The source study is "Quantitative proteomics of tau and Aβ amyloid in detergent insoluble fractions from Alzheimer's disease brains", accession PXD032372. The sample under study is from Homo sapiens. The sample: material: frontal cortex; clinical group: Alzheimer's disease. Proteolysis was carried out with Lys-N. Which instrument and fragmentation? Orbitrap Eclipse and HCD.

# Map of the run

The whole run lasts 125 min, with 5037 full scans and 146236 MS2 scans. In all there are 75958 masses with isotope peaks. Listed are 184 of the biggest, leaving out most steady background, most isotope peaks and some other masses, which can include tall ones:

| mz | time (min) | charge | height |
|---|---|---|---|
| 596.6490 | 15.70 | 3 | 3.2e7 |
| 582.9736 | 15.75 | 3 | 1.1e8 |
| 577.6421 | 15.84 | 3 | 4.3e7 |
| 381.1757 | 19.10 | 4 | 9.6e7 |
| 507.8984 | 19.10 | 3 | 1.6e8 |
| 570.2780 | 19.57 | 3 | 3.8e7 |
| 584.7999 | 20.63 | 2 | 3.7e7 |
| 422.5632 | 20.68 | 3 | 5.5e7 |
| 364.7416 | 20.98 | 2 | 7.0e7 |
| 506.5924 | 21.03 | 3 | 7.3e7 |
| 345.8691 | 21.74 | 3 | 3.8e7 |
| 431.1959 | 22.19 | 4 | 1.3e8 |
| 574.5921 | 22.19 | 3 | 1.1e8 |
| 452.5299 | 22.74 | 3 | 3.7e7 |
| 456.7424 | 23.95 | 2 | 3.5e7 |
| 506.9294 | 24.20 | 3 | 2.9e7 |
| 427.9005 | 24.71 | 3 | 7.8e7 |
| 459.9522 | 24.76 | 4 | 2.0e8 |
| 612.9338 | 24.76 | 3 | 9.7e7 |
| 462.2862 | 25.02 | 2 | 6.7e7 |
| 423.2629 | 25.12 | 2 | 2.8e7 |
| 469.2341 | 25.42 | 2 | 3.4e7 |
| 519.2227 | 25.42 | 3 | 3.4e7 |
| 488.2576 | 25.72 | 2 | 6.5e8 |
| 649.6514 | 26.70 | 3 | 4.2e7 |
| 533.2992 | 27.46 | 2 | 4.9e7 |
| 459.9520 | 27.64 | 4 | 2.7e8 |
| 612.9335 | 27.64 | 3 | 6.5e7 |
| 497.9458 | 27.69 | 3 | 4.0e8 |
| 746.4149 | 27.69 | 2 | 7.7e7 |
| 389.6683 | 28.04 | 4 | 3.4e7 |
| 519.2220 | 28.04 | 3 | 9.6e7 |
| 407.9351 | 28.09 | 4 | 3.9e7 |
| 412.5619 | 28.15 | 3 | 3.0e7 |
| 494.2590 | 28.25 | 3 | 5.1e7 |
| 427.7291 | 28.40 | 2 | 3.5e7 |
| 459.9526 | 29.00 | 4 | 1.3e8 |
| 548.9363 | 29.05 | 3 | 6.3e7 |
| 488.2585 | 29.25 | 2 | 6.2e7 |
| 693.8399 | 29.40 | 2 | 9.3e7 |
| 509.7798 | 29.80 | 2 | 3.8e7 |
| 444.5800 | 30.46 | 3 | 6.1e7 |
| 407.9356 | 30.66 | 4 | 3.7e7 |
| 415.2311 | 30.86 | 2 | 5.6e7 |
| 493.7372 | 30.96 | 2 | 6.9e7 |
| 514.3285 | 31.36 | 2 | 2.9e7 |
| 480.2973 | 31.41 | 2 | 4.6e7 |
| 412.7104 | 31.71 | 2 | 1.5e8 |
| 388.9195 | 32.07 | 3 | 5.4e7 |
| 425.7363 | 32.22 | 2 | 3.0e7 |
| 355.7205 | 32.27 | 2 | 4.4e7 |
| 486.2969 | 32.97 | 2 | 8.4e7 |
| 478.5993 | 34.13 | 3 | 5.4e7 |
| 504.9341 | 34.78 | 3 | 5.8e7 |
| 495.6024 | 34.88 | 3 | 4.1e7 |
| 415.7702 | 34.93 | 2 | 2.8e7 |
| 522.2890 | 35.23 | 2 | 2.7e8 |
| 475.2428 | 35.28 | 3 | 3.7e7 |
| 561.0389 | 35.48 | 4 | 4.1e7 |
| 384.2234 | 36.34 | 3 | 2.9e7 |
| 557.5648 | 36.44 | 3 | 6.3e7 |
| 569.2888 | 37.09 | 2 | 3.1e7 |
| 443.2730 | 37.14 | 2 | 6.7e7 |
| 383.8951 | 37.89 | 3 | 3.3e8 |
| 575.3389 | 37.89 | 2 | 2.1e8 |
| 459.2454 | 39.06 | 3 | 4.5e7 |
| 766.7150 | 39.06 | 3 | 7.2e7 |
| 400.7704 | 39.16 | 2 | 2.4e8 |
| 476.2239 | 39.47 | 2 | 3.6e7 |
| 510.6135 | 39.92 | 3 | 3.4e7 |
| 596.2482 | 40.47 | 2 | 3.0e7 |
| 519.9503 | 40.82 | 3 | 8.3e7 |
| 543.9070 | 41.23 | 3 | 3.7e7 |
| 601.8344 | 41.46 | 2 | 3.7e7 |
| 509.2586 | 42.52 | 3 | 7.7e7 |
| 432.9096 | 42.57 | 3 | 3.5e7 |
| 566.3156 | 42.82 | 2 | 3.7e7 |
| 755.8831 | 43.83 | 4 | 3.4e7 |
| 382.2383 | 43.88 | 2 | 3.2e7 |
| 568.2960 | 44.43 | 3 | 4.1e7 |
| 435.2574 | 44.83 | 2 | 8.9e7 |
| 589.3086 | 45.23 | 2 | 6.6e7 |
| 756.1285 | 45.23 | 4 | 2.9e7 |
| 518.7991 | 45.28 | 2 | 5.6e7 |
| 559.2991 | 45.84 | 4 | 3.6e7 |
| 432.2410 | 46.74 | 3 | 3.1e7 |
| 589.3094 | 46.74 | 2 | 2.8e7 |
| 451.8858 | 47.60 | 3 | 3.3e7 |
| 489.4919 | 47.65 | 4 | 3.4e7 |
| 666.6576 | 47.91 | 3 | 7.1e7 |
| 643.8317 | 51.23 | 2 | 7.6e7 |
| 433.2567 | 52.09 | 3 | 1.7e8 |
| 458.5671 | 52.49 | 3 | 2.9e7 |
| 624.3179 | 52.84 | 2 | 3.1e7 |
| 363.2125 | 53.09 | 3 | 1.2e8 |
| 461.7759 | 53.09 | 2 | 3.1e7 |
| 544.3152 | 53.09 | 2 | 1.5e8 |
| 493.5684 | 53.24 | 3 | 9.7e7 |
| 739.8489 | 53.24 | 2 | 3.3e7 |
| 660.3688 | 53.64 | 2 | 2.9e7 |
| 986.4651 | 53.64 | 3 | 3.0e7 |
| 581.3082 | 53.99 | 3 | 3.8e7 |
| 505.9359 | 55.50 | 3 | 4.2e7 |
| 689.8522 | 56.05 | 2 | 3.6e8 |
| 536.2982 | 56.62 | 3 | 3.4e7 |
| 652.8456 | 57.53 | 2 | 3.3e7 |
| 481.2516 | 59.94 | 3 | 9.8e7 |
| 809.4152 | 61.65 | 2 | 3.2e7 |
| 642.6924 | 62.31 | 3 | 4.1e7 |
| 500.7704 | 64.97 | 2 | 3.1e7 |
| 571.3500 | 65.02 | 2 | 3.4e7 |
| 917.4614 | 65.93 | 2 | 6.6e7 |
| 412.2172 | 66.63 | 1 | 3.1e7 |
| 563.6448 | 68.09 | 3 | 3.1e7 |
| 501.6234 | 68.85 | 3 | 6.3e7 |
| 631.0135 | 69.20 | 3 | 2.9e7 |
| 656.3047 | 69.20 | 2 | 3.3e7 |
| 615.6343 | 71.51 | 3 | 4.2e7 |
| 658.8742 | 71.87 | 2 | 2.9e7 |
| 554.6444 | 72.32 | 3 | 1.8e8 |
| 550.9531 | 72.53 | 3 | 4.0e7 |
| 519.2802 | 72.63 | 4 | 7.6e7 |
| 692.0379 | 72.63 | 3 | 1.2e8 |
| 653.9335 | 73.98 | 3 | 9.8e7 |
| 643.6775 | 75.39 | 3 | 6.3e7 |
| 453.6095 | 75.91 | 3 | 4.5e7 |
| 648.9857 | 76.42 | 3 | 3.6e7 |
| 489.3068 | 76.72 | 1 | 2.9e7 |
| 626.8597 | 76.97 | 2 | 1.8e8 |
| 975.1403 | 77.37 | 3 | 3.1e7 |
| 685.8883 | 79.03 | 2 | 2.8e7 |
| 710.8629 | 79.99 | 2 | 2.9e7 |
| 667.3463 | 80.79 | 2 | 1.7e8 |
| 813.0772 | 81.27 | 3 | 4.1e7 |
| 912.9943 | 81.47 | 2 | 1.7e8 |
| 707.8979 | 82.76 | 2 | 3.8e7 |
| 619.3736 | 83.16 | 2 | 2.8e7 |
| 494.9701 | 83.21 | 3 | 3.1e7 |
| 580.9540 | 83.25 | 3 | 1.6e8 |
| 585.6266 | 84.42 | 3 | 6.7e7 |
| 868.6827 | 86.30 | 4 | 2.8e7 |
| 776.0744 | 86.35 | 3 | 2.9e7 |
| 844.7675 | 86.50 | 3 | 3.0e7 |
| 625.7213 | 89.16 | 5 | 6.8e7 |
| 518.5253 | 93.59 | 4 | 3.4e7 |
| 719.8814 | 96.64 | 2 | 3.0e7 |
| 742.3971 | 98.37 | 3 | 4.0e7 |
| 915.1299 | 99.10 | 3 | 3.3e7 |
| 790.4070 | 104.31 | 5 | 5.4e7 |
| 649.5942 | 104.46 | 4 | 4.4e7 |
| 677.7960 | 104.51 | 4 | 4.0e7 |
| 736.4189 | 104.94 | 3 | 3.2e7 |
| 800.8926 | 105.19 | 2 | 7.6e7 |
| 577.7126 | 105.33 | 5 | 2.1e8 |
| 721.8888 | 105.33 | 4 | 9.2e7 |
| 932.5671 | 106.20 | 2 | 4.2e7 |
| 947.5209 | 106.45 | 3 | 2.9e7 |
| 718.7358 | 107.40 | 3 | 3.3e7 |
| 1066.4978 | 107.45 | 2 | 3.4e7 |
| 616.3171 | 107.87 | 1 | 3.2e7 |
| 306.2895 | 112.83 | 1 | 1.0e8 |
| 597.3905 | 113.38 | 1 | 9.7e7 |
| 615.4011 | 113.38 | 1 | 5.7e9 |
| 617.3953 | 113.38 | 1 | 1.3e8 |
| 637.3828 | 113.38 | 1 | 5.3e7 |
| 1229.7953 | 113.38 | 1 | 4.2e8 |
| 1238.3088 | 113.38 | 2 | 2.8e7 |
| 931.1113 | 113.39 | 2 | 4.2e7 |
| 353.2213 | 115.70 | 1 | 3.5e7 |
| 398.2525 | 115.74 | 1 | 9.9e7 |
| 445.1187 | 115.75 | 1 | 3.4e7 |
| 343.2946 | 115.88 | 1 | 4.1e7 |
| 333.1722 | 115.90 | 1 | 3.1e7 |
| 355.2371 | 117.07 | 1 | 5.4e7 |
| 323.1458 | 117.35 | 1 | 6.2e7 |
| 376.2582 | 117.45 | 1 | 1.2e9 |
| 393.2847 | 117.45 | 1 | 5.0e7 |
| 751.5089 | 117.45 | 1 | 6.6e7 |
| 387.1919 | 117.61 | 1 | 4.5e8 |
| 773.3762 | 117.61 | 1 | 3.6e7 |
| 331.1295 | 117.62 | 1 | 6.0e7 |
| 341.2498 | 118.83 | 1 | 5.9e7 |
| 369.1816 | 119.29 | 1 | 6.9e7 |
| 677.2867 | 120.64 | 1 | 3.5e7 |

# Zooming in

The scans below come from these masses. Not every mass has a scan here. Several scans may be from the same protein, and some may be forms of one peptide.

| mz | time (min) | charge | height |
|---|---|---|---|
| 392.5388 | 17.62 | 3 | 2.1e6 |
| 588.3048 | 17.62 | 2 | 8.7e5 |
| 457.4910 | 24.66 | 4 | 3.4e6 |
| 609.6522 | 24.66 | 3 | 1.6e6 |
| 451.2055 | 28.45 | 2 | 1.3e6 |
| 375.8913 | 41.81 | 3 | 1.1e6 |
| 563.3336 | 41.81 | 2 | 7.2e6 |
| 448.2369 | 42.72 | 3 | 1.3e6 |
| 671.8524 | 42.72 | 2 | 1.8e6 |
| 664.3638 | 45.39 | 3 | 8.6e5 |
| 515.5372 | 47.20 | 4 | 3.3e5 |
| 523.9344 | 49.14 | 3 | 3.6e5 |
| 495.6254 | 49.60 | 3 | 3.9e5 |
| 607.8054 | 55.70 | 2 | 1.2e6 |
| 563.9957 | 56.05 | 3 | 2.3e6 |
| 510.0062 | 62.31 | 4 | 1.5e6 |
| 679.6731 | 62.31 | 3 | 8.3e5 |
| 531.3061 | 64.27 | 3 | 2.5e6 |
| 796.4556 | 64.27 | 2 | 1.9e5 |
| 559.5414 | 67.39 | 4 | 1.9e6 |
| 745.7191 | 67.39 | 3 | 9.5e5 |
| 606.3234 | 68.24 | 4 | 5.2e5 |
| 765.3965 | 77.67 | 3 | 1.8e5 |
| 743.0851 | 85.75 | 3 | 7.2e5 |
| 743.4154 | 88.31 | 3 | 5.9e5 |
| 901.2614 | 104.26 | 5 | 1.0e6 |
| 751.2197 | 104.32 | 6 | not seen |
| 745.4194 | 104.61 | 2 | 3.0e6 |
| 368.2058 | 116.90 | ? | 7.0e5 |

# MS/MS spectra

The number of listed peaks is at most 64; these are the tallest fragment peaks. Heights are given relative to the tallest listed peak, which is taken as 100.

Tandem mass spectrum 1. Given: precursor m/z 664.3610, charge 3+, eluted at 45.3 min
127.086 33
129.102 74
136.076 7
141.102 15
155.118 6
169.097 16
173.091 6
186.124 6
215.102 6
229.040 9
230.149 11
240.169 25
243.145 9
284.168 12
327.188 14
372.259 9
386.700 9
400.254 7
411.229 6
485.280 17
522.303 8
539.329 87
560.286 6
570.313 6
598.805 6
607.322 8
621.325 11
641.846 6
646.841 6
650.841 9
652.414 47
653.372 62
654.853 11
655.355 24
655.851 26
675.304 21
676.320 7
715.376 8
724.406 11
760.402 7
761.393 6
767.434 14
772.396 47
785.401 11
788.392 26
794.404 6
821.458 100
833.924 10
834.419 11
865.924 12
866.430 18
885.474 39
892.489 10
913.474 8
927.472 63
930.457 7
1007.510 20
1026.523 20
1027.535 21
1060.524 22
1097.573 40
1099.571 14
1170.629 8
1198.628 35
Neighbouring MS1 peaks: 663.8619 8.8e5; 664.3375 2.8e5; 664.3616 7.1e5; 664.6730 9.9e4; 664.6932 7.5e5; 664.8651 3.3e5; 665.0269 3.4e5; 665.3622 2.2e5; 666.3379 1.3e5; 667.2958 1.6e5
Peak annotations: y5^2+ = 243.145, y7^2+ = 327.188, b8^2+ = 386.700, y9^2+ = 411.229, y5 = 485.280, y7 = 653.372, b7 = 715.376, y8 = 724.406, b8 = 772.396, y9 = 821.458, b9 = 885.474, y10 = 892.489, y11 = 1007.510, b11 = 1099.571, b12 = 1170.629
Putative IDs:
  K[Carbamidomethyl]QTAASAGLVDAPAPAPAAAR | 60%
Source protein: Synapsin-2 (SYN2, Q92777), if the peptide is right

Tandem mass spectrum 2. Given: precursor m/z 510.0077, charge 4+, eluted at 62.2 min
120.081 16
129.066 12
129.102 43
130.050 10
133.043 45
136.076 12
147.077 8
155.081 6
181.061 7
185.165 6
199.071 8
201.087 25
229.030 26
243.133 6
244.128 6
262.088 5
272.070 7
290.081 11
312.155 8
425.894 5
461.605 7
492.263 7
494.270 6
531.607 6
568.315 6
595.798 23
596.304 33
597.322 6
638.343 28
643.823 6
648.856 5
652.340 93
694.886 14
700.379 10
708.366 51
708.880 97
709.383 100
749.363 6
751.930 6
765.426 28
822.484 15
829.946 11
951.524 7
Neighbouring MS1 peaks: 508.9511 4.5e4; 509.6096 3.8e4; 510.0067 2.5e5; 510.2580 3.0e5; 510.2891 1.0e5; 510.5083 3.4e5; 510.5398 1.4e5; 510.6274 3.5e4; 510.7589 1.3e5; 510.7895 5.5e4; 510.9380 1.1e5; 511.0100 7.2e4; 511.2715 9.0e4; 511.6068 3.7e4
Peak annotations: imm(C(cam)) = 133.043, y2-18 = 201.087, int(IE) = 243.133, b2 = 244.128, int(EC[Carbamidomethyl]-28) = 262.088, int(EC[Carbamidomethyl]-18) = 272.070, int(EC[Carbamidomethyl]) = 290.081, int(VDP) = 312.155, b4 = 494.270, b10^2+ = 595.798, b10^2+ M+1 = 596.304, b11-17^2+ = 643.823, b11^2+ = 652.340, b6 = 708.366, b12^2+ = 708.880, b12^2+ M+1 = 709.383, b13^2+ = 765.426, b14^2+ = 829.946
Putative IDs:
  KDHIVDPRDNILIEC[Carbamidomethyl]EA | 99%
Source protein: Neurofascin (NFASC, O94856)

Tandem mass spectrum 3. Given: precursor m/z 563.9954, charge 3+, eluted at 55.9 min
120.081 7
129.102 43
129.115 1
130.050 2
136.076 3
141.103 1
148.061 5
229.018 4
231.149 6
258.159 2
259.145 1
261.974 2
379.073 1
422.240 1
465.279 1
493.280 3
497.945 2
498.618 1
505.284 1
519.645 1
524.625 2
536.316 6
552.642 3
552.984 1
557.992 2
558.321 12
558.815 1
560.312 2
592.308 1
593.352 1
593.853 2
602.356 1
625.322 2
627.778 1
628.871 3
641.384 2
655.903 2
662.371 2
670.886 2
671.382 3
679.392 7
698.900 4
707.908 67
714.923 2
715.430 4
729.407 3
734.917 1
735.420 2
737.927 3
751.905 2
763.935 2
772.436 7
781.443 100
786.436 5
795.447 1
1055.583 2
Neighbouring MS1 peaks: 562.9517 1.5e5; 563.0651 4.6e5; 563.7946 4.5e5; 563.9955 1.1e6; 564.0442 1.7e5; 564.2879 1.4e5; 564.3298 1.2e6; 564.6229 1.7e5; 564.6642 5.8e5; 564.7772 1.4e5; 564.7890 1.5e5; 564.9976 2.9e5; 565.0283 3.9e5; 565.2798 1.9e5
Peak annotations: imm(F) = 120.081, b2-18 = 258.159, b2-17 = 259.145, b5 = 505.284, precursor-18^3+ = 557.992, precursor-17^3+ = 558.321, y10^2+ = 593.352, y10^2+ M+1 = 593.853, y5 = 602.356, y11^2+ = 628.871, b12-17^2+ = 670.886, b12-17^2+ M+1 = 671.382, y12^2+ = 679.392, y13-18^2+ = 698.900, y13^2+ = 707.908, y6 = 715.430, b13-17^2+ = 734.917, b13-17^2+ M+1 = 735.420, y14-18^2+ = 772.436, y14^2+ = 781.443, y9-17 = 1055.583
Putative IDs:
  KFGTALSNRIRLQVS | 90%
Source protein: Neurofascin (NFASC, O94856)

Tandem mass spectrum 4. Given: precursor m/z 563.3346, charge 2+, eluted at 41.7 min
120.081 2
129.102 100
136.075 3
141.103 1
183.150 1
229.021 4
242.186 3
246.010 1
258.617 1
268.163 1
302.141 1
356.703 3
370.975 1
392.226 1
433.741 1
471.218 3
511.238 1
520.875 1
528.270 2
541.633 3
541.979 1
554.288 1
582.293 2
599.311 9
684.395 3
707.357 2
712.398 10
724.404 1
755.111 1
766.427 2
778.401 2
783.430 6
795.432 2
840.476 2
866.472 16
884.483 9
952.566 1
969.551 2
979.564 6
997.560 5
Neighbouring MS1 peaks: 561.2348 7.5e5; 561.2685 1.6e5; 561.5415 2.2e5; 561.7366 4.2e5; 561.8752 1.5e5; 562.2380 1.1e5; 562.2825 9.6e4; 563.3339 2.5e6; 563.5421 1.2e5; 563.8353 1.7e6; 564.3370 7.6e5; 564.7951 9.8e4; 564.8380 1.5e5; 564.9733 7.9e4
Peak annotations: b2 = 242.186, y5^2+ = 356.703, y6^2+ = 392.226, y7-18^2+ = 433.741, y5 = 712.398, y6-17 = 766.427, y6 = 783.430, y7-18 = 866.472, y7 = 884.483, y8-18 = 979.564, y8 = 997.560
Putative IDs:
  KITAMHLRR | 85%
Source protein: Poly(A) polymerase beta (PAPOLB, Q9NRJ5)

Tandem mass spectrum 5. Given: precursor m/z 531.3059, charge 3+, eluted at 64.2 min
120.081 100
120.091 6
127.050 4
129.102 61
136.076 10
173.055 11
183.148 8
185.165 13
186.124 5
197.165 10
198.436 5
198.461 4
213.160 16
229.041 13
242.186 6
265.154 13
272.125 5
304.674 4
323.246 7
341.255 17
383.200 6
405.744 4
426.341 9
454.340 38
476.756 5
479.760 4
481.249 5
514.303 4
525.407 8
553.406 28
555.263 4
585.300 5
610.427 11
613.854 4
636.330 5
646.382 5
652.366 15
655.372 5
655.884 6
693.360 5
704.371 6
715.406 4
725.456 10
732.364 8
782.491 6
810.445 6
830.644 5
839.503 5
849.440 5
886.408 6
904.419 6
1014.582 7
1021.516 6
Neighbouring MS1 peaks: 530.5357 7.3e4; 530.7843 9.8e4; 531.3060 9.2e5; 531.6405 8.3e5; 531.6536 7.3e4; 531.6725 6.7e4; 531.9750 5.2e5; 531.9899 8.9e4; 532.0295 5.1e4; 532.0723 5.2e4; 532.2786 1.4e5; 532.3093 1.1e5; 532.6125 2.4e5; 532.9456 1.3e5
Peak annotations: imm(F) = 120.081, int(GD) = 173.055, int(LV-28) = 185.165, int(GK) = 186.124, int(LV) = 213.160, b2 = 242.186, y2 = 265.154, int(VGD) = 272.125, b3-18 = 323.246, b3 = 341.255, a4 = 426.341, b4 = 454.340, b5 = 553.406, b6 = 610.427, b13^2+ = 613.854, y6 = 652.366, b14-18^2+ = 655.372, b7 = 725.456, y8 = 810.445, b9 = 839.503, y9-18 = 849.440
Putative IDs:
  KLVLVGDGGTGKTTFV | 99%
Source protein: GTP-binding nuclear protein Ran (RAN, P62826)

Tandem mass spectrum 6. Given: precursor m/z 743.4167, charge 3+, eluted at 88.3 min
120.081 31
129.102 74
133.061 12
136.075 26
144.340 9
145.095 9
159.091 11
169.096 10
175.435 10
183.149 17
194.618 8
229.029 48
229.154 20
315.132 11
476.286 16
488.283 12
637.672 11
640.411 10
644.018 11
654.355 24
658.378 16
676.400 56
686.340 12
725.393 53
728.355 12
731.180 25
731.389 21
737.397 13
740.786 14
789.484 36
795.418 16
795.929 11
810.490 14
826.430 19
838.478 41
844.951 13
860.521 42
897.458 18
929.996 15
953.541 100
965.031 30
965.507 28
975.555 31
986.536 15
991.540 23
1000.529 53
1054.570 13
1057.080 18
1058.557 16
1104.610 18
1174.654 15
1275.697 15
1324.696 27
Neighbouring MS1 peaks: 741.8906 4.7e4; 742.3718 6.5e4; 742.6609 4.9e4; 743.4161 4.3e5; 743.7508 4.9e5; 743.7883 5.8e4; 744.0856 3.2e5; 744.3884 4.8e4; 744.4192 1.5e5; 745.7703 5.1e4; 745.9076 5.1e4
Peak annotations: imm(Y) = 136.075, y2 = 229.154, b4 = 476.286, b9^2+ = 488.283, y6 = 640.411, int(PTN[Deamidated]RLA) = 654.355, b6 = 676.400, b14^2+ = 737.397, b7 = 789.484, y8-18 = 838.478, b8 = 860.521, y9 = 953.541, b18^2+ = 965.031, b9 = 975.555, b19-18^2+ = 991.540, b19^2+ = 1000.529, y10 = 1054.570, b20^2+ = 1057.080, b11 = 1174.654, b12 = 1275.697
Putative IDs:
  KAYLTVLADQATPTN[Deamidated]RLAALP | 95%
Source protein: Neurofascin (NFASC, O94856)

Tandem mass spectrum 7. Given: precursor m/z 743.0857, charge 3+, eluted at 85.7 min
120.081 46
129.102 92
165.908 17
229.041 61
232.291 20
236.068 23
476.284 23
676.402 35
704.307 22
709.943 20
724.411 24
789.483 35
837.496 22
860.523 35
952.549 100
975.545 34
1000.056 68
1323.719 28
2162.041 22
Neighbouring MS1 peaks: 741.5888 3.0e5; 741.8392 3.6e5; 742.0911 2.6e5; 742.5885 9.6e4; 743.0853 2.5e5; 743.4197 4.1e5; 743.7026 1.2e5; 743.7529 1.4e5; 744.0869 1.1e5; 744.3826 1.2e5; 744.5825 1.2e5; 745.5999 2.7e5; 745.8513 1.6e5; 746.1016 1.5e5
Relative to scan 6, this peptide measures about 0.99 Da lighter. The peaks in common include scan 6's b4, b6, b7, b8 and b9. Shifted by that mass, divided by the ion's charge: that scan's b19^2+ to 1000.056, y9 to 952.549.
Peak annotations: b4 = 476.284, b6 = 676.402, b7 = 789.483, y8-18 = 837.496, b8 = 860.523, y9 = 952.549, b9 = 975.545, b19^2+ = 1000.056
Putative IDs:
  KAYLTVLADQATPTNRLAALP | 90%
Source protein: Neurofascin (NFASC, O94856)

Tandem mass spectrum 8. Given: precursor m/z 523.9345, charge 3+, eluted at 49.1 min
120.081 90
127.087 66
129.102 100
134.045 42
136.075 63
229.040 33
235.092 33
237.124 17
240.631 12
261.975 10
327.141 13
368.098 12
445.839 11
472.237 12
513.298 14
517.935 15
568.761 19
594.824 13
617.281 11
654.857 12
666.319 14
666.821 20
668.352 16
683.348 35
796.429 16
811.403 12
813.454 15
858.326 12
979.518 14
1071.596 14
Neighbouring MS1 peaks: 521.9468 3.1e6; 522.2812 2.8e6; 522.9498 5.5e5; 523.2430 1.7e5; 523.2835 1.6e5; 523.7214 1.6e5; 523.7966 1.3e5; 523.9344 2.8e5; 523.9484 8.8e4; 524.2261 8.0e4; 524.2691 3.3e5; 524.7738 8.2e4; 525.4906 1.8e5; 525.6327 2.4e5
Peak annotations: imm(F) = 120.081, y1 = 134.045, imm(Y) = 136.075, y2 = 235.092, b4-17^2+ = 240.631, b9^2+ = 513.298, precursor-18^3+ = 517.935, b10^2+ = 594.824, b6-17 = 666.319, b11^2+ = 668.352, b6 = 683.348, b7 = 796.429
Putative IDs:
  KRPDADLKTYFTD | 99%
Source protein: Calnexin (CANX, P27824)

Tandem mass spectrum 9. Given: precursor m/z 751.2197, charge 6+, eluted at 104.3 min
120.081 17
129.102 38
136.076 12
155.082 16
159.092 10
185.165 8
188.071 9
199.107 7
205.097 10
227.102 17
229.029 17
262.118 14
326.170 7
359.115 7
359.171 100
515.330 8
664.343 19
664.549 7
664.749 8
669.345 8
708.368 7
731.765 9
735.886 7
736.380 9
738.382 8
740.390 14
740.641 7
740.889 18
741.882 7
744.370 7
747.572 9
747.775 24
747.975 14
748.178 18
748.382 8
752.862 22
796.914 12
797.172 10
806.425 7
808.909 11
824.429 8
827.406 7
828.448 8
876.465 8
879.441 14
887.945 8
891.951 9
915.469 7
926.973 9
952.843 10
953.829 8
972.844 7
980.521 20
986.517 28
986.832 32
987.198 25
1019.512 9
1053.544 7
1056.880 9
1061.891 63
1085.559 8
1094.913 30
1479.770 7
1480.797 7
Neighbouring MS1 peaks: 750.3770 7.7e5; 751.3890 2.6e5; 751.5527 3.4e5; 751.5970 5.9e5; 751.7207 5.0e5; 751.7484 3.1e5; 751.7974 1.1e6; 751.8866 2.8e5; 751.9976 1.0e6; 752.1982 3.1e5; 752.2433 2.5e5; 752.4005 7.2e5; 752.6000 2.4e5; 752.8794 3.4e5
Peak annotations: imm(F) = 120.081, imm(Y) = 136.076, y4 = 515.330, y12^2+ = 740.889, precursor-17^6+ = 748.382, y13-17^2+ = 796.914, b13^2+ = 808.909, b15-17^2+ = 879.441, b15^2+ = 887.945, y16^2+ = 926.973, b8-18 = 980.521, y12 = 1480.797
Putative IDs:
  KVKVENHYDFQDIASVVALTQTYATAEPFIDSKYDIRVQ | 60%
Source protein: Synapsin-2 (SYN2, Q92777), if the peptide is right

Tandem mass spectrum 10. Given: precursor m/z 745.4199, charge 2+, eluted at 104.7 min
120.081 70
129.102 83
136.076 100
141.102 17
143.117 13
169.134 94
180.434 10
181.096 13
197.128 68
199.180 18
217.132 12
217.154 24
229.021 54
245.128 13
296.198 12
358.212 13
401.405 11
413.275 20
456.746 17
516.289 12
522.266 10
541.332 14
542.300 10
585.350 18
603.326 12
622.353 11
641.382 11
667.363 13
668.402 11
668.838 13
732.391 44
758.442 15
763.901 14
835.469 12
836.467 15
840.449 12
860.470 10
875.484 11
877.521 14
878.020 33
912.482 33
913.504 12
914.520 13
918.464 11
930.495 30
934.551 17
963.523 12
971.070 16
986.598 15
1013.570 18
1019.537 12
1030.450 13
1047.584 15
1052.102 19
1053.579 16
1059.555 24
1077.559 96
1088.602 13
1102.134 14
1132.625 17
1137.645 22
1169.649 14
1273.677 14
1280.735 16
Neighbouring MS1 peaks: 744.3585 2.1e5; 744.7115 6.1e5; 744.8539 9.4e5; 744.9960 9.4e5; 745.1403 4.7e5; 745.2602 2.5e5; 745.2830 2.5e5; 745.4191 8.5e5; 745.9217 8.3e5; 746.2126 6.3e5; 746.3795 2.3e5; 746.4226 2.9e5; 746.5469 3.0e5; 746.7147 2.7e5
Peak annotations: imm(F) = 120.081, y2 = 217.154, int(PVV) = 296.198, y4 = 413.275, b8-18^2+ = 456.746, b6 = 732.391, y7 = 758.442, b8-18 = 912.482, b8 = 930.495, b9-18 = 1059.555, b9 = 1077.559, b11 = 1273.677
Putative IDs:
  KEM[Oxidation]LTLPTFPVVV | 90%
Source protein: Synapsin-2 (SYN2, Q92777)

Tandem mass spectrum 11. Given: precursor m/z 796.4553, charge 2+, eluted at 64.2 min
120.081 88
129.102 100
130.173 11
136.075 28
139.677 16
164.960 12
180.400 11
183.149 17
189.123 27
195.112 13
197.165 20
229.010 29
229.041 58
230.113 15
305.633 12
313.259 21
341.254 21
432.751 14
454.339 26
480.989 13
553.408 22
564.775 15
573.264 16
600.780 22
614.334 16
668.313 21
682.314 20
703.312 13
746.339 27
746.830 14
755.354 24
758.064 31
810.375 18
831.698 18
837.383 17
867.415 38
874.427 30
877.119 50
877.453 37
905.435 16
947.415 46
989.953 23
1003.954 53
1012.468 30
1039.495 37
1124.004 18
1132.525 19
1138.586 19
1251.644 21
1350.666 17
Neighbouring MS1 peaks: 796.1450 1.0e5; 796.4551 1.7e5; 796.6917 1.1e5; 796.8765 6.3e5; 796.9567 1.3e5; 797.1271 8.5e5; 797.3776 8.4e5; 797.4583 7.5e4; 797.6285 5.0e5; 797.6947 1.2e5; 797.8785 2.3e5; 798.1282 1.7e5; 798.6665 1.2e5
Same neutral mass as scan 5, at another charge and at about the same time. Recurring here: that scan's b3, b4 and b5.
Peak annotations: imm(F) = 120.081, a3 = 313.259, b3 = 341.254, b4 = 454.339, b5 = 553.408, y11 = 1039.495, y12 = 1138.586, y13 = 1251.644
Putative IDs:
  KLVLVGDGGTGKTTFV | 60%
Source protein: GTP-binding nuclear protein Ran (RAN, P62826), if the peptide is right

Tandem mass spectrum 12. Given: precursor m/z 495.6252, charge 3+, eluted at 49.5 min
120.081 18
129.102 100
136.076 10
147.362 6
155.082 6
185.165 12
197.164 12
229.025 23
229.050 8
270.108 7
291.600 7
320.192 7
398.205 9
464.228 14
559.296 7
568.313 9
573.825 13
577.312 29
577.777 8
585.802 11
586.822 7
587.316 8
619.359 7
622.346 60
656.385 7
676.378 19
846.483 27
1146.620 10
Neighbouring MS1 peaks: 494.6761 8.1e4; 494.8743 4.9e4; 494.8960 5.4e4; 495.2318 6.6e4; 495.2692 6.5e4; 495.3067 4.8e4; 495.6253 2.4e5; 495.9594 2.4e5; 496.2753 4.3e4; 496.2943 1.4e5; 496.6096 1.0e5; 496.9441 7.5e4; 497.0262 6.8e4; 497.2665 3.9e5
Peak annotations: int(PG) = 155.082, int(PGD) = 270.108, b6^2+ = 320.192, int(PGDK) = 398.205, y4 = 464.228, y5-18 = 559.296, y11^2+ = 573.825, y5 = 577.312, y12^2+ = 622.346, y6 = 676.378, y8 = 846.483, y11 = 1146.620
Putative IDs:
  KLPGDKGLVLMSRA | 90%
Source protein: Calnexin (CANX, P27824)

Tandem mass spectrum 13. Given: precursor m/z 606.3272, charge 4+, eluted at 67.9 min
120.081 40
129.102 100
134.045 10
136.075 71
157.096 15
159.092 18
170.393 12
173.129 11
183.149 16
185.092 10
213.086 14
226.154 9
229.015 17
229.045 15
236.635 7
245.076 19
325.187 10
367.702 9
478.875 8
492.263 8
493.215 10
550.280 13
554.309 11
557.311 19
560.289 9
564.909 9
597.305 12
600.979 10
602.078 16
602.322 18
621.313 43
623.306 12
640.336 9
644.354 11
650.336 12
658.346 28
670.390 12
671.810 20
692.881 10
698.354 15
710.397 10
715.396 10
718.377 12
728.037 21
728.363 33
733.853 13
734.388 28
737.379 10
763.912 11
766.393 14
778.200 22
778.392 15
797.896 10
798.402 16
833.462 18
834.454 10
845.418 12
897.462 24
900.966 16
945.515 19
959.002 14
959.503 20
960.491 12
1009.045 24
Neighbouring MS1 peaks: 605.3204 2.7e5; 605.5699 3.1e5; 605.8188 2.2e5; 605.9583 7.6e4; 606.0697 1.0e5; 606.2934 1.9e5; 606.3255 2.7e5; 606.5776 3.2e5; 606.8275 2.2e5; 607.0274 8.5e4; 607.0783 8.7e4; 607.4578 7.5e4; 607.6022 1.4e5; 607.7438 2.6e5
Peak annotations: y1-18 = 129.102, imm(Y) = 136.075, imm(W) = 159.092, y6^2+ = 367.702, y9^2+ = 554.309, y5-64 = 557.311, precursor-17^4+ = 602.078, y5 = 621.313, b11^2+ = 658.346, b12-17^2+ = 698.354, b18^3+ = 710.397, y12^2+ = 733.853, y6 = 734.388, y13^2+ = 797.896, y13^2+ M+1 = 798.402, y7-64 = 833.462, y7 = 897.462
Putative IDs:
  KLTVSWLKDDEPLYIGNRM[Oxidation]K | 90%
Source protein: Neurofascin (NFASC, O94856)

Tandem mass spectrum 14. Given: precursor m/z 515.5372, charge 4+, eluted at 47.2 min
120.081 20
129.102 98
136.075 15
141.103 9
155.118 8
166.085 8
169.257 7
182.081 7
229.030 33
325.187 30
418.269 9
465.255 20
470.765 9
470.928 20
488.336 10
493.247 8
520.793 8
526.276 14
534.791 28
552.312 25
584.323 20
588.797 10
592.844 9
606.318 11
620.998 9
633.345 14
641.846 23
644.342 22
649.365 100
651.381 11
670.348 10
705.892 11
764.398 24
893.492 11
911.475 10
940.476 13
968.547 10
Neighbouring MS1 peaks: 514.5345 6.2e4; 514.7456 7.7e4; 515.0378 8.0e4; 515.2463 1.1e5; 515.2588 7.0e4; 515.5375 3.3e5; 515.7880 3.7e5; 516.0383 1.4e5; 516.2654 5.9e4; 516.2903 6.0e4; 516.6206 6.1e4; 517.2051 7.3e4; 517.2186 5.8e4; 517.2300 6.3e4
Peak annotations: imm(Y) = 136.075, y1 = 182.081, y5^2+ = 325.187, b12^3+ = 470.928, b9-17^2+ = 526.276, b9^2+ = 534.791, y4 = 552.312, b10^2+ = 584.323, y16^3+ = 644.342, y5 = 649.365, b6 = 670.348, b12^2+ = 705.892, y6 = 764.398
Putative IDs:
  KAENQVRLEVKDPTRIY | 99%
Source protein: Neurofascin (NFASC, O94856)

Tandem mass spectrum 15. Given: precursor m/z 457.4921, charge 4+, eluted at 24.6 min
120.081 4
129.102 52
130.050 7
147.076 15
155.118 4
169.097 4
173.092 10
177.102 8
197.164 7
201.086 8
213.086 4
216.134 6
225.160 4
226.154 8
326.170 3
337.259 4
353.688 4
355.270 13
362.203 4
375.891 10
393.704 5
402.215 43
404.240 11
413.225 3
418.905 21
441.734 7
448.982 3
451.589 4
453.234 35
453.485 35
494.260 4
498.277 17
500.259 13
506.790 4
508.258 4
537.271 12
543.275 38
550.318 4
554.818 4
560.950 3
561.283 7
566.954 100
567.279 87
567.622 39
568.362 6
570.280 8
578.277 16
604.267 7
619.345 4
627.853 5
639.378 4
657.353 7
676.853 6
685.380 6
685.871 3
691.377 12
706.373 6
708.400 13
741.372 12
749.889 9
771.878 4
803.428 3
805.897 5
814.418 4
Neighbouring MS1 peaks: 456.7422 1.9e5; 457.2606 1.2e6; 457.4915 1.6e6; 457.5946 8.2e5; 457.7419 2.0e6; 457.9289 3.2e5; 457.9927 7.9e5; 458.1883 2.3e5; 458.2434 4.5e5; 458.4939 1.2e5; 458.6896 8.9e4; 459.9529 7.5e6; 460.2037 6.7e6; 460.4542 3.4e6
Peak annotations: y9^3+ = 375.891, y10^3+ = 418.905, y7-17^2+ = 441.734, precursor-17^4+ = 453.234, precursor-17^4+ M+1 = 453.485, y8-17^2+ = 498.277, y12^3+ = 500.259, y8^2+ = 506.790, y13^3+ = 543.275, y9-17^2+ = 554.818, y14^3+ = 566.954, y10-17^2+ = 619.345, y10^2+ = 627.853, y11-17^2+ = 676.853, y12-17^2+ = 741.372, y12^2+ = 749.889, y13-17^2+ = 805.897
Putative IDs:
  KAEEDEILNRSPRNR | 99%
Source protein: Calnexin (CANX, P27824)
Looks chimeric with: KLIPDPKSESKQ (3+, m/z 457.26): y1 = 147.076, b3 = 355.270, y3 = 362.203, y5 = 578.277, y6 = 706.373, y7 = 803.428

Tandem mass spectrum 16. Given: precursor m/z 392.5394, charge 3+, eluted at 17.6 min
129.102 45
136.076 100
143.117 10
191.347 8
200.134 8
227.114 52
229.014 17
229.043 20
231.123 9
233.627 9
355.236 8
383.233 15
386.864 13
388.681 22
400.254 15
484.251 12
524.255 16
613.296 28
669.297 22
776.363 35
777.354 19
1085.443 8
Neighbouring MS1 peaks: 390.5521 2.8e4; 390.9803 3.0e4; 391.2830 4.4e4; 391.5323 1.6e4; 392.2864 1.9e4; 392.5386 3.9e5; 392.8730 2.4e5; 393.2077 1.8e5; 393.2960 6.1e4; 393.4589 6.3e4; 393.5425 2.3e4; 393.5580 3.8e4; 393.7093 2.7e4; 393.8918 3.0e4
Peak annotations: imm(Y) = 136.076, y2 = 227.114, y4-18^2+ = 233.627, b4-17 = 383.233, precursor-17^3+ = 386.864, y6^2+ = 388.681, b4 = 400.254, y4 = 484.251, y9^2+ = 524.255, y5 = 613.296, y6 = 776.363
Putative IDs:
  KTGIYEEKHA | 99%
Source protein: Calnexin (CANX, P27824)

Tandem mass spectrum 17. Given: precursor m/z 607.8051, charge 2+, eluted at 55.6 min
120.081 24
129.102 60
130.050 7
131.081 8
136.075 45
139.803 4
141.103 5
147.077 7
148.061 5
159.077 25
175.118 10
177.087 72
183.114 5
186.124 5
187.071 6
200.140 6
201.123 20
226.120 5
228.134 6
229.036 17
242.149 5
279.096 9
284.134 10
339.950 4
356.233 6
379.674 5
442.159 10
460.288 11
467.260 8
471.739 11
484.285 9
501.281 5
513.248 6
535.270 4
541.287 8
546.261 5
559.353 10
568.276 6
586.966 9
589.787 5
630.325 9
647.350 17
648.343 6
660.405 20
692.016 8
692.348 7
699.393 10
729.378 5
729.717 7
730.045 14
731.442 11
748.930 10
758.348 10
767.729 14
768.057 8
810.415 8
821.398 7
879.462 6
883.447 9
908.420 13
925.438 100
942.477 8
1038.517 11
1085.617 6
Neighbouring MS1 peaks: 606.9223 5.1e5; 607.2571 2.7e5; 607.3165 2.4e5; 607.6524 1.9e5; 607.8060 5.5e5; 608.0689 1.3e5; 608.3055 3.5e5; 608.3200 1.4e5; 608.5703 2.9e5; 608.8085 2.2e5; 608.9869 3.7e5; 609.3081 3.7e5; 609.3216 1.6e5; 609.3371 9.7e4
Peak annotations: imm(Y) = 136.075, y2-18 = 159.077, y2 = 177.087, int(IS-18) = 183.114, int(NL-28) = 200.140, int(IS) = 201.123, b2-17 = 226.120, int(NL) = 228.134, int(LQ) = 242.149, int(YD) = 279.096, b3 = 356.233, int(YYD) = 442.159, b4-17 = 467.260, b4 = 484.285, int(LQYY) = 568.276, b5-17 = 630.325, b5 = 647.350, b6 = 810.415, b7-17 = 908.420, b7 = 925.438, b8 = 1038.517
Putative IDs:
  KNLQYYDISA | 99%
Source protein: GTP-binding nuclear protein Ran (RAN, P62826)

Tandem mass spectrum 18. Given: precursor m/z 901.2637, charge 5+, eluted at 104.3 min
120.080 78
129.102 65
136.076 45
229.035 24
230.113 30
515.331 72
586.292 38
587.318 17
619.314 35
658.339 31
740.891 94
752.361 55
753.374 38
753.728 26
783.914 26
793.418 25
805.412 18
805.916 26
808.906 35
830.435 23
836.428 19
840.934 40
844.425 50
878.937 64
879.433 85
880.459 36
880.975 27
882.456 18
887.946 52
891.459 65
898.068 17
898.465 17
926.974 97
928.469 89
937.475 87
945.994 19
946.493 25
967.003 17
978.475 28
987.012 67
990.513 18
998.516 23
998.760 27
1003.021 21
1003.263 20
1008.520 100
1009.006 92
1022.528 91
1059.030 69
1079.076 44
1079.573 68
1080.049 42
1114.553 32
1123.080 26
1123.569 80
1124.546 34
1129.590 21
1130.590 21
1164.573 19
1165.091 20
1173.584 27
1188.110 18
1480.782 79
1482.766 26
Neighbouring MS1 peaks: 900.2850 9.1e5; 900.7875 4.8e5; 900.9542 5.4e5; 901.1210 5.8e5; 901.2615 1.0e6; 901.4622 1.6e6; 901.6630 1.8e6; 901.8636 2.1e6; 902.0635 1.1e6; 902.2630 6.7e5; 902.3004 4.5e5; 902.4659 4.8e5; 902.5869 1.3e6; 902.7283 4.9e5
Peak annotations: imm(F) = 120.080, imm(Y) = 136.076, int(TQ) = 230.113, y4 = 515.331, b17^3+ = 658.339, y12^2+ = 740.891, b12^2+ = 752.361, y6 = 793.418, y13^2+ = 805.412, y13^2+ M+1 = 805.916, b13^2+ = 808.906, y14^2+ = 840.934, b14^2+ = 844.425, b15-18^2+ = 878.937, b15-17^2+ = 879.433, y15-18^2+ = 882.456, b15^2+ = 887.946, y15^2+ = 891.459, y16^2+ = 926.974, b16-18^2+ = 928.469, b16^2+ = 937.475, b17^2+ = 987.012, y17^2+ = 1008.520, b18^2+ = 1022.528, y18^2+ = 1059.030, b19^2+ = 1079.076, b19^2+ M+1 = 1079.573, y19-17^2+ = 1114.553, y9 = 1123.569, b20^2+ = 1129.590, y30^3+ = 1130.590, y20-18^2+ = 1164.573, y20-17^2+ = 1165.091, y20^2+ = 1173.584, y12 = 1480.782
Putative IDs:
  KVKVENHYDFQDIASVVALTQTYATAEPFIDSKYDIRVQ | 99%
Source protein: Synapsin-2 (SYN2, Q92777)

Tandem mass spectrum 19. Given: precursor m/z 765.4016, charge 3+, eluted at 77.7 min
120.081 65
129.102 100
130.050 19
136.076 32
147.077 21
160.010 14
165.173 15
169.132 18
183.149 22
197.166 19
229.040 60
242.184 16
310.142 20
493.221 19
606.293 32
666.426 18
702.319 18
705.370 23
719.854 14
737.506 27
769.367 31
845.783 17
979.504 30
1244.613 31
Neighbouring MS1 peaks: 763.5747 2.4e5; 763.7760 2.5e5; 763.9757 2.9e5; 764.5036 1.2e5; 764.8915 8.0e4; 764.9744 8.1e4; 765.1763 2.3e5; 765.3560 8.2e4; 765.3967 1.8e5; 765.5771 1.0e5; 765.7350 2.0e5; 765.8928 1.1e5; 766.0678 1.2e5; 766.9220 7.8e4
Relative to scan 13, this peptide measures about 128.10 Da lighter. Moved by the same mass: that scan's y5 to 493.221 (y4 here), y6 to 606.293 (y5 here), y7 to 769.367 (y6 here).
Peak annotations: imm(Y) = 136.076, b2 = 242.184, y4 = 493.221, y5 = 606.293, y6-64 = 705.370, y6 = 769.367, y8 = 979.504
Putative IDs:
  KLTVSWLKDDEPLYIGNRM[Oxidation] | 90%
Source protein: Neurofascin (NFASC, O94856)

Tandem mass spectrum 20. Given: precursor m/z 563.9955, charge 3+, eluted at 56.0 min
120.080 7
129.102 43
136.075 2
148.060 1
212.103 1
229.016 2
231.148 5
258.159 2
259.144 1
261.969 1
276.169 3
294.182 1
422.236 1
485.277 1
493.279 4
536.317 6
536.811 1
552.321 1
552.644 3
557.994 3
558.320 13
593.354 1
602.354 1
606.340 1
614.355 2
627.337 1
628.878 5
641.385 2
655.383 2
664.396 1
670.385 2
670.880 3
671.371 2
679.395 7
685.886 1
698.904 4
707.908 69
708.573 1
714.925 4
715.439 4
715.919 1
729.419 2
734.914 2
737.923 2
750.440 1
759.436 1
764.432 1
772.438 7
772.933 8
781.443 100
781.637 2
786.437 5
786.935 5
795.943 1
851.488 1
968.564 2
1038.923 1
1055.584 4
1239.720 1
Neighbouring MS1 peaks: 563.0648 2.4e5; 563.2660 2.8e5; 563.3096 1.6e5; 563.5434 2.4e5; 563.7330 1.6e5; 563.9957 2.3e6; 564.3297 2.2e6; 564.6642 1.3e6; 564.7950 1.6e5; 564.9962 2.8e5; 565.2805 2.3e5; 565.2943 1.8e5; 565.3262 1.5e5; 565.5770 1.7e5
The same precursor as scan 3 and at about the same time. Recurring here: that scan's y5, y6, y10^2+, y11^2+, y13^2+ and y14^2+.
Peak annotations: imm(F) = 120.080, b2-18 = 258.159, b2-17 = 259.144, b2 = 276.169, y9^2+ = 536.811, precursor-18^3+ = 557.994, precursor-17^3+ = 558.320, y10^2+ = 593.354, y5 = 602.354, b11-17^2+ = 614.355, y11^2+ = 628.878, y12-18^2+ = 670.385, b12-17^2+ = 670.880, b12^2+ = 679.395, y13-18^2+ = 698.904, y13^2+ = 707.908, y6 = 715.439, b13-17^2+ = 734.914, y14-18^2+ = 772.438, y14-17^2+ = 772.933, y14^2+ = 781.443, y8-17 = 968.564, y9-17 = 1055.584, y11-17 = 1239.720
Putative IDs:
  KFGTALSNRIRLQVS | 99%
Source protein: Neurofascin (NFASC, O94856)

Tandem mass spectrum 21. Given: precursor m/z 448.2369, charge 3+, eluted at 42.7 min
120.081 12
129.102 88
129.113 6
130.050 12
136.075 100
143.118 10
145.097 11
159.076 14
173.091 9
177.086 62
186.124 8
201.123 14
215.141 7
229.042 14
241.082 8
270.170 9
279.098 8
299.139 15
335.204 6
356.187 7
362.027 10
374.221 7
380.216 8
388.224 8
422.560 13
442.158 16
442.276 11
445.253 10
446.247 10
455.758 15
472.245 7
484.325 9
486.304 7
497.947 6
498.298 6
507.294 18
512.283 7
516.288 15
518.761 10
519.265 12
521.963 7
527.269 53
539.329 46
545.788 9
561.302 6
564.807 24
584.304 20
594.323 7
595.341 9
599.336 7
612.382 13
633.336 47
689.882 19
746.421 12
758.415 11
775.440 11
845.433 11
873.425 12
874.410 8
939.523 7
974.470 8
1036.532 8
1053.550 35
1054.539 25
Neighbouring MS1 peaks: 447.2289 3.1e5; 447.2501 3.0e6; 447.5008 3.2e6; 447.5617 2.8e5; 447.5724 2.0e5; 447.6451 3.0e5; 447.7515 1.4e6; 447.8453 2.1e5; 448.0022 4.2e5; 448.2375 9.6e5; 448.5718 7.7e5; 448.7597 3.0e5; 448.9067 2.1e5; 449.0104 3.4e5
Compared with scan 17, this peptide measures about 128.09 Da heavier. The peaks in common include that scan's y2. Shifted by that mass: scan 17's b3 to 484.325 (b4 here), b4 to 612.382 (b5 here), b5 to 775.440 (b6 here), b7 to 1053.550 (b8 here).
Peak annotations: b2^2+ = 129.102, imm(Y) = 136.075, y2-18 = 159.076, y2 = 177.086, b3^2+ = 186.124, int(IS) = 201.123, int(YD) = 279.098, b6^2+ = 388.224, int(YYD) = 442.158, b4 = 484.325, b8-17^2+ = 518.761, b8-17^2+ M+1 = 519.265, b8^2+ = 527.269, b5 = 612.382, b6-17 = 758.415, b6 = 775.440, b8 = 1053.550
Putative IDs:
  KKNLQYYDISA | 99%
Source protein: GTP-binding nuclear protein Ran (RAN, P62826)

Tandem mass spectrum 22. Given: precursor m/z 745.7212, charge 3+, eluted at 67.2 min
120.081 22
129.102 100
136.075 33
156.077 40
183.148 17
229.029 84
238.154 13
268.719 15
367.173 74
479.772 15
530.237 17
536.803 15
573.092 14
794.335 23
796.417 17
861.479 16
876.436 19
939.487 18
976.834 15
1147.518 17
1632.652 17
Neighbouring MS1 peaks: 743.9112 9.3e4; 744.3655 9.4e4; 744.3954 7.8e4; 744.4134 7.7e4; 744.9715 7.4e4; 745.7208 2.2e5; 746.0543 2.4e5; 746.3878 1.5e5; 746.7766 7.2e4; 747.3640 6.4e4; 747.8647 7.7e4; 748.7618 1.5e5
Peak annotations: imm(F) = 120.081, imm(Y) = 136.075, y1 = 156.077, y3 = 367.173, b9^2+ = 479.772, y4 = 530.237, b8 = 861.479, y9-17 = 1147.518
Putative IDs:
  KTLGGEKFPLIEQTYYPNH | 90%
Source protein: Synapsin-2 (SYN2, Q92777)

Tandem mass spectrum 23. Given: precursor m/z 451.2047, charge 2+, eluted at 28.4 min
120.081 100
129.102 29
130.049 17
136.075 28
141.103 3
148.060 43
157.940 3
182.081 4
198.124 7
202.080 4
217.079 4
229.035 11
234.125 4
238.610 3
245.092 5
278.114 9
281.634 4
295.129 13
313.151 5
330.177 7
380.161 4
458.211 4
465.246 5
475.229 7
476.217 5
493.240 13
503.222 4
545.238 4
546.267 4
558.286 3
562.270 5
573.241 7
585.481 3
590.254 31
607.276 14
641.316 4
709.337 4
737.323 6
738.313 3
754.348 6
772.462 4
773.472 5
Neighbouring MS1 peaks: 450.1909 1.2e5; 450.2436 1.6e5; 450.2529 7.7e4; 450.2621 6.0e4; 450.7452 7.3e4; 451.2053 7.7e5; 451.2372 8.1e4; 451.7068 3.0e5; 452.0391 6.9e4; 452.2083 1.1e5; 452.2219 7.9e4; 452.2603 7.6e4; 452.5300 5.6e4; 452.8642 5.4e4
Peak annotations: imm(F) = 120.081, y1-18 = 130.049, imm(Y) = 136.075, y1 = 148.060, b2-18 = 198.124, int(SN) = 202.080, b4-17^2+ = 238.610, int(NY) = 278.114, y2 = 295.129, b3-17 = 313.151, b3 = 330.177, a4 = 465.246, b4-18 = 475.229, b4-17 = 476.217, b4 = 493.240, b5-17 = 590.254, b5 = 607.276, b6-17 = 737.323, b6 = 754.348
Putative IDs:
  KSNYNFE | 98%
Source protein: GTP-binding nuclear protein Ran (RAN, P62826)

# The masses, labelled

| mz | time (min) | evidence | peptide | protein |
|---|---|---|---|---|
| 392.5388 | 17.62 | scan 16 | KTGIYEEKHA | CANX |
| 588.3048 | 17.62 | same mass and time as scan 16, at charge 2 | KTGIYEEKHA | CANX |
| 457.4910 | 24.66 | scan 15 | KAEEDEILNRSPRNR | CANX |
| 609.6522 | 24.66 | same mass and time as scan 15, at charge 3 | KAEEDEILNRSPRNR | CANX |
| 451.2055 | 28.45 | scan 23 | KSNYNFE | RAN |
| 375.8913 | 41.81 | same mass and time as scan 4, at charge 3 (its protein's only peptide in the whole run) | KITAMHLRR | PAPOLB (rests on one peptide) |
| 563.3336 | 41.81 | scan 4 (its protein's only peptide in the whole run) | KITAMHLRR | PAPOLB (rests on one peptide) |
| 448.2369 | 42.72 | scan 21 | KKNLQYYDISA | RAN |
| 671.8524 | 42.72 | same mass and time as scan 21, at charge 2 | KKNLQYYDISA | RAN |
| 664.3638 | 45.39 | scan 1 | K[Carbamidomethyl]QTAASAGLVDAPAPAPAAAR (uncertain) | SYN2, if the peptide is right |
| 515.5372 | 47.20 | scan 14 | KAENQVRLEVKDPTRIY | NFASC |
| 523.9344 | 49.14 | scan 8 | KRPDADLKTYFTD | CANX |
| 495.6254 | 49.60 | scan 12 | KLPGDKGLVLMSRA | CANX |
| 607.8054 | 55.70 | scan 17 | KNLQYYDISA | RAN |
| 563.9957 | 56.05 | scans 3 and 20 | KFGTALSNRIRLQVS | NFASC |
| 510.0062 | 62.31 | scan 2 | KDHIVDPRDNILIEC[Carbamidomethyl]EA | NFASC |
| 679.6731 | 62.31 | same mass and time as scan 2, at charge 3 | KDHIVDPRDNILIEC[Carbamidomethyl]EA | NFASC |
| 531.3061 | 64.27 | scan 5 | KLVLVGDGGTGKTTFV | RAN |
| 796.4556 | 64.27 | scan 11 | KLVLVGDGGTGKTTFV (uncertain) | RAN, if the peptide is right |
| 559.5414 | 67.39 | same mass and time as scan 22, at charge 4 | KTLGGEKFPLIEQTYYPNH | SYN2 |
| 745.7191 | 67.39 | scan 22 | KTLGGEKFPLIEQTYYPNH | SYN2 |
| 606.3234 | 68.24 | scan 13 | KLTVSWLKDDEPLYIGNRM[Oxidation]K | NFASC |
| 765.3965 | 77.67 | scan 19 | KLTVSWLKDDEPLYIGNRM[Oxidation] | NFASC |
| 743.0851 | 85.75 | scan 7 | KAYLTVLADQATPTNRLAALP | NFASC |
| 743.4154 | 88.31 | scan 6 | KAYLTVLADQATPTN[Deamidated]RLAALP | NFASC |
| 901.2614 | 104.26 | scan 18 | KVKVENHYDFQDIASVVALTQTYATAEPFIDSKYDIRVQ | SYN2 |
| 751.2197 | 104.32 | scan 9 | KVKVENHYDFQDIASVVALTQTYATAEPFIDSKYDIRVQ (uncertain) | SYN2, if the peptide is right |
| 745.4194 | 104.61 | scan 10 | KEM[Oxidation]LTLPTFPVVV | SYN2 |
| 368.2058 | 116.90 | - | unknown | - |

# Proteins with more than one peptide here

- Scans 2, 3, 6, 7, 13, 14, 19 and 20: 6 peptides of Neurofascin (NFASC, O94856). These scans cover residues 49-65, 123-137, 509-525, 552-571 and 604-624 of its 1347 residues.
- Scans 5, 17, 21 and 23: 4 peptides of GTP-binding nuclear protein Ran (RAN, P62826). These scans cover residues 12-27 and 141-158 of its 216 residues. Scan 11 may belong here too.
- Scans 8, 12, 15 and 16: 4 peptides of Calnexin (CANX, P27824). These scans cover residues 113-126, 210-232 and 573-587 of its 592 residues.
- Scans 10, 18 and 22: 3 peptides of Synapsin-2 (SYN2, Q92777). These scans cover residues 237-268 and 279-317 of its 582 residues. Scans 1 and 9 may belong here too.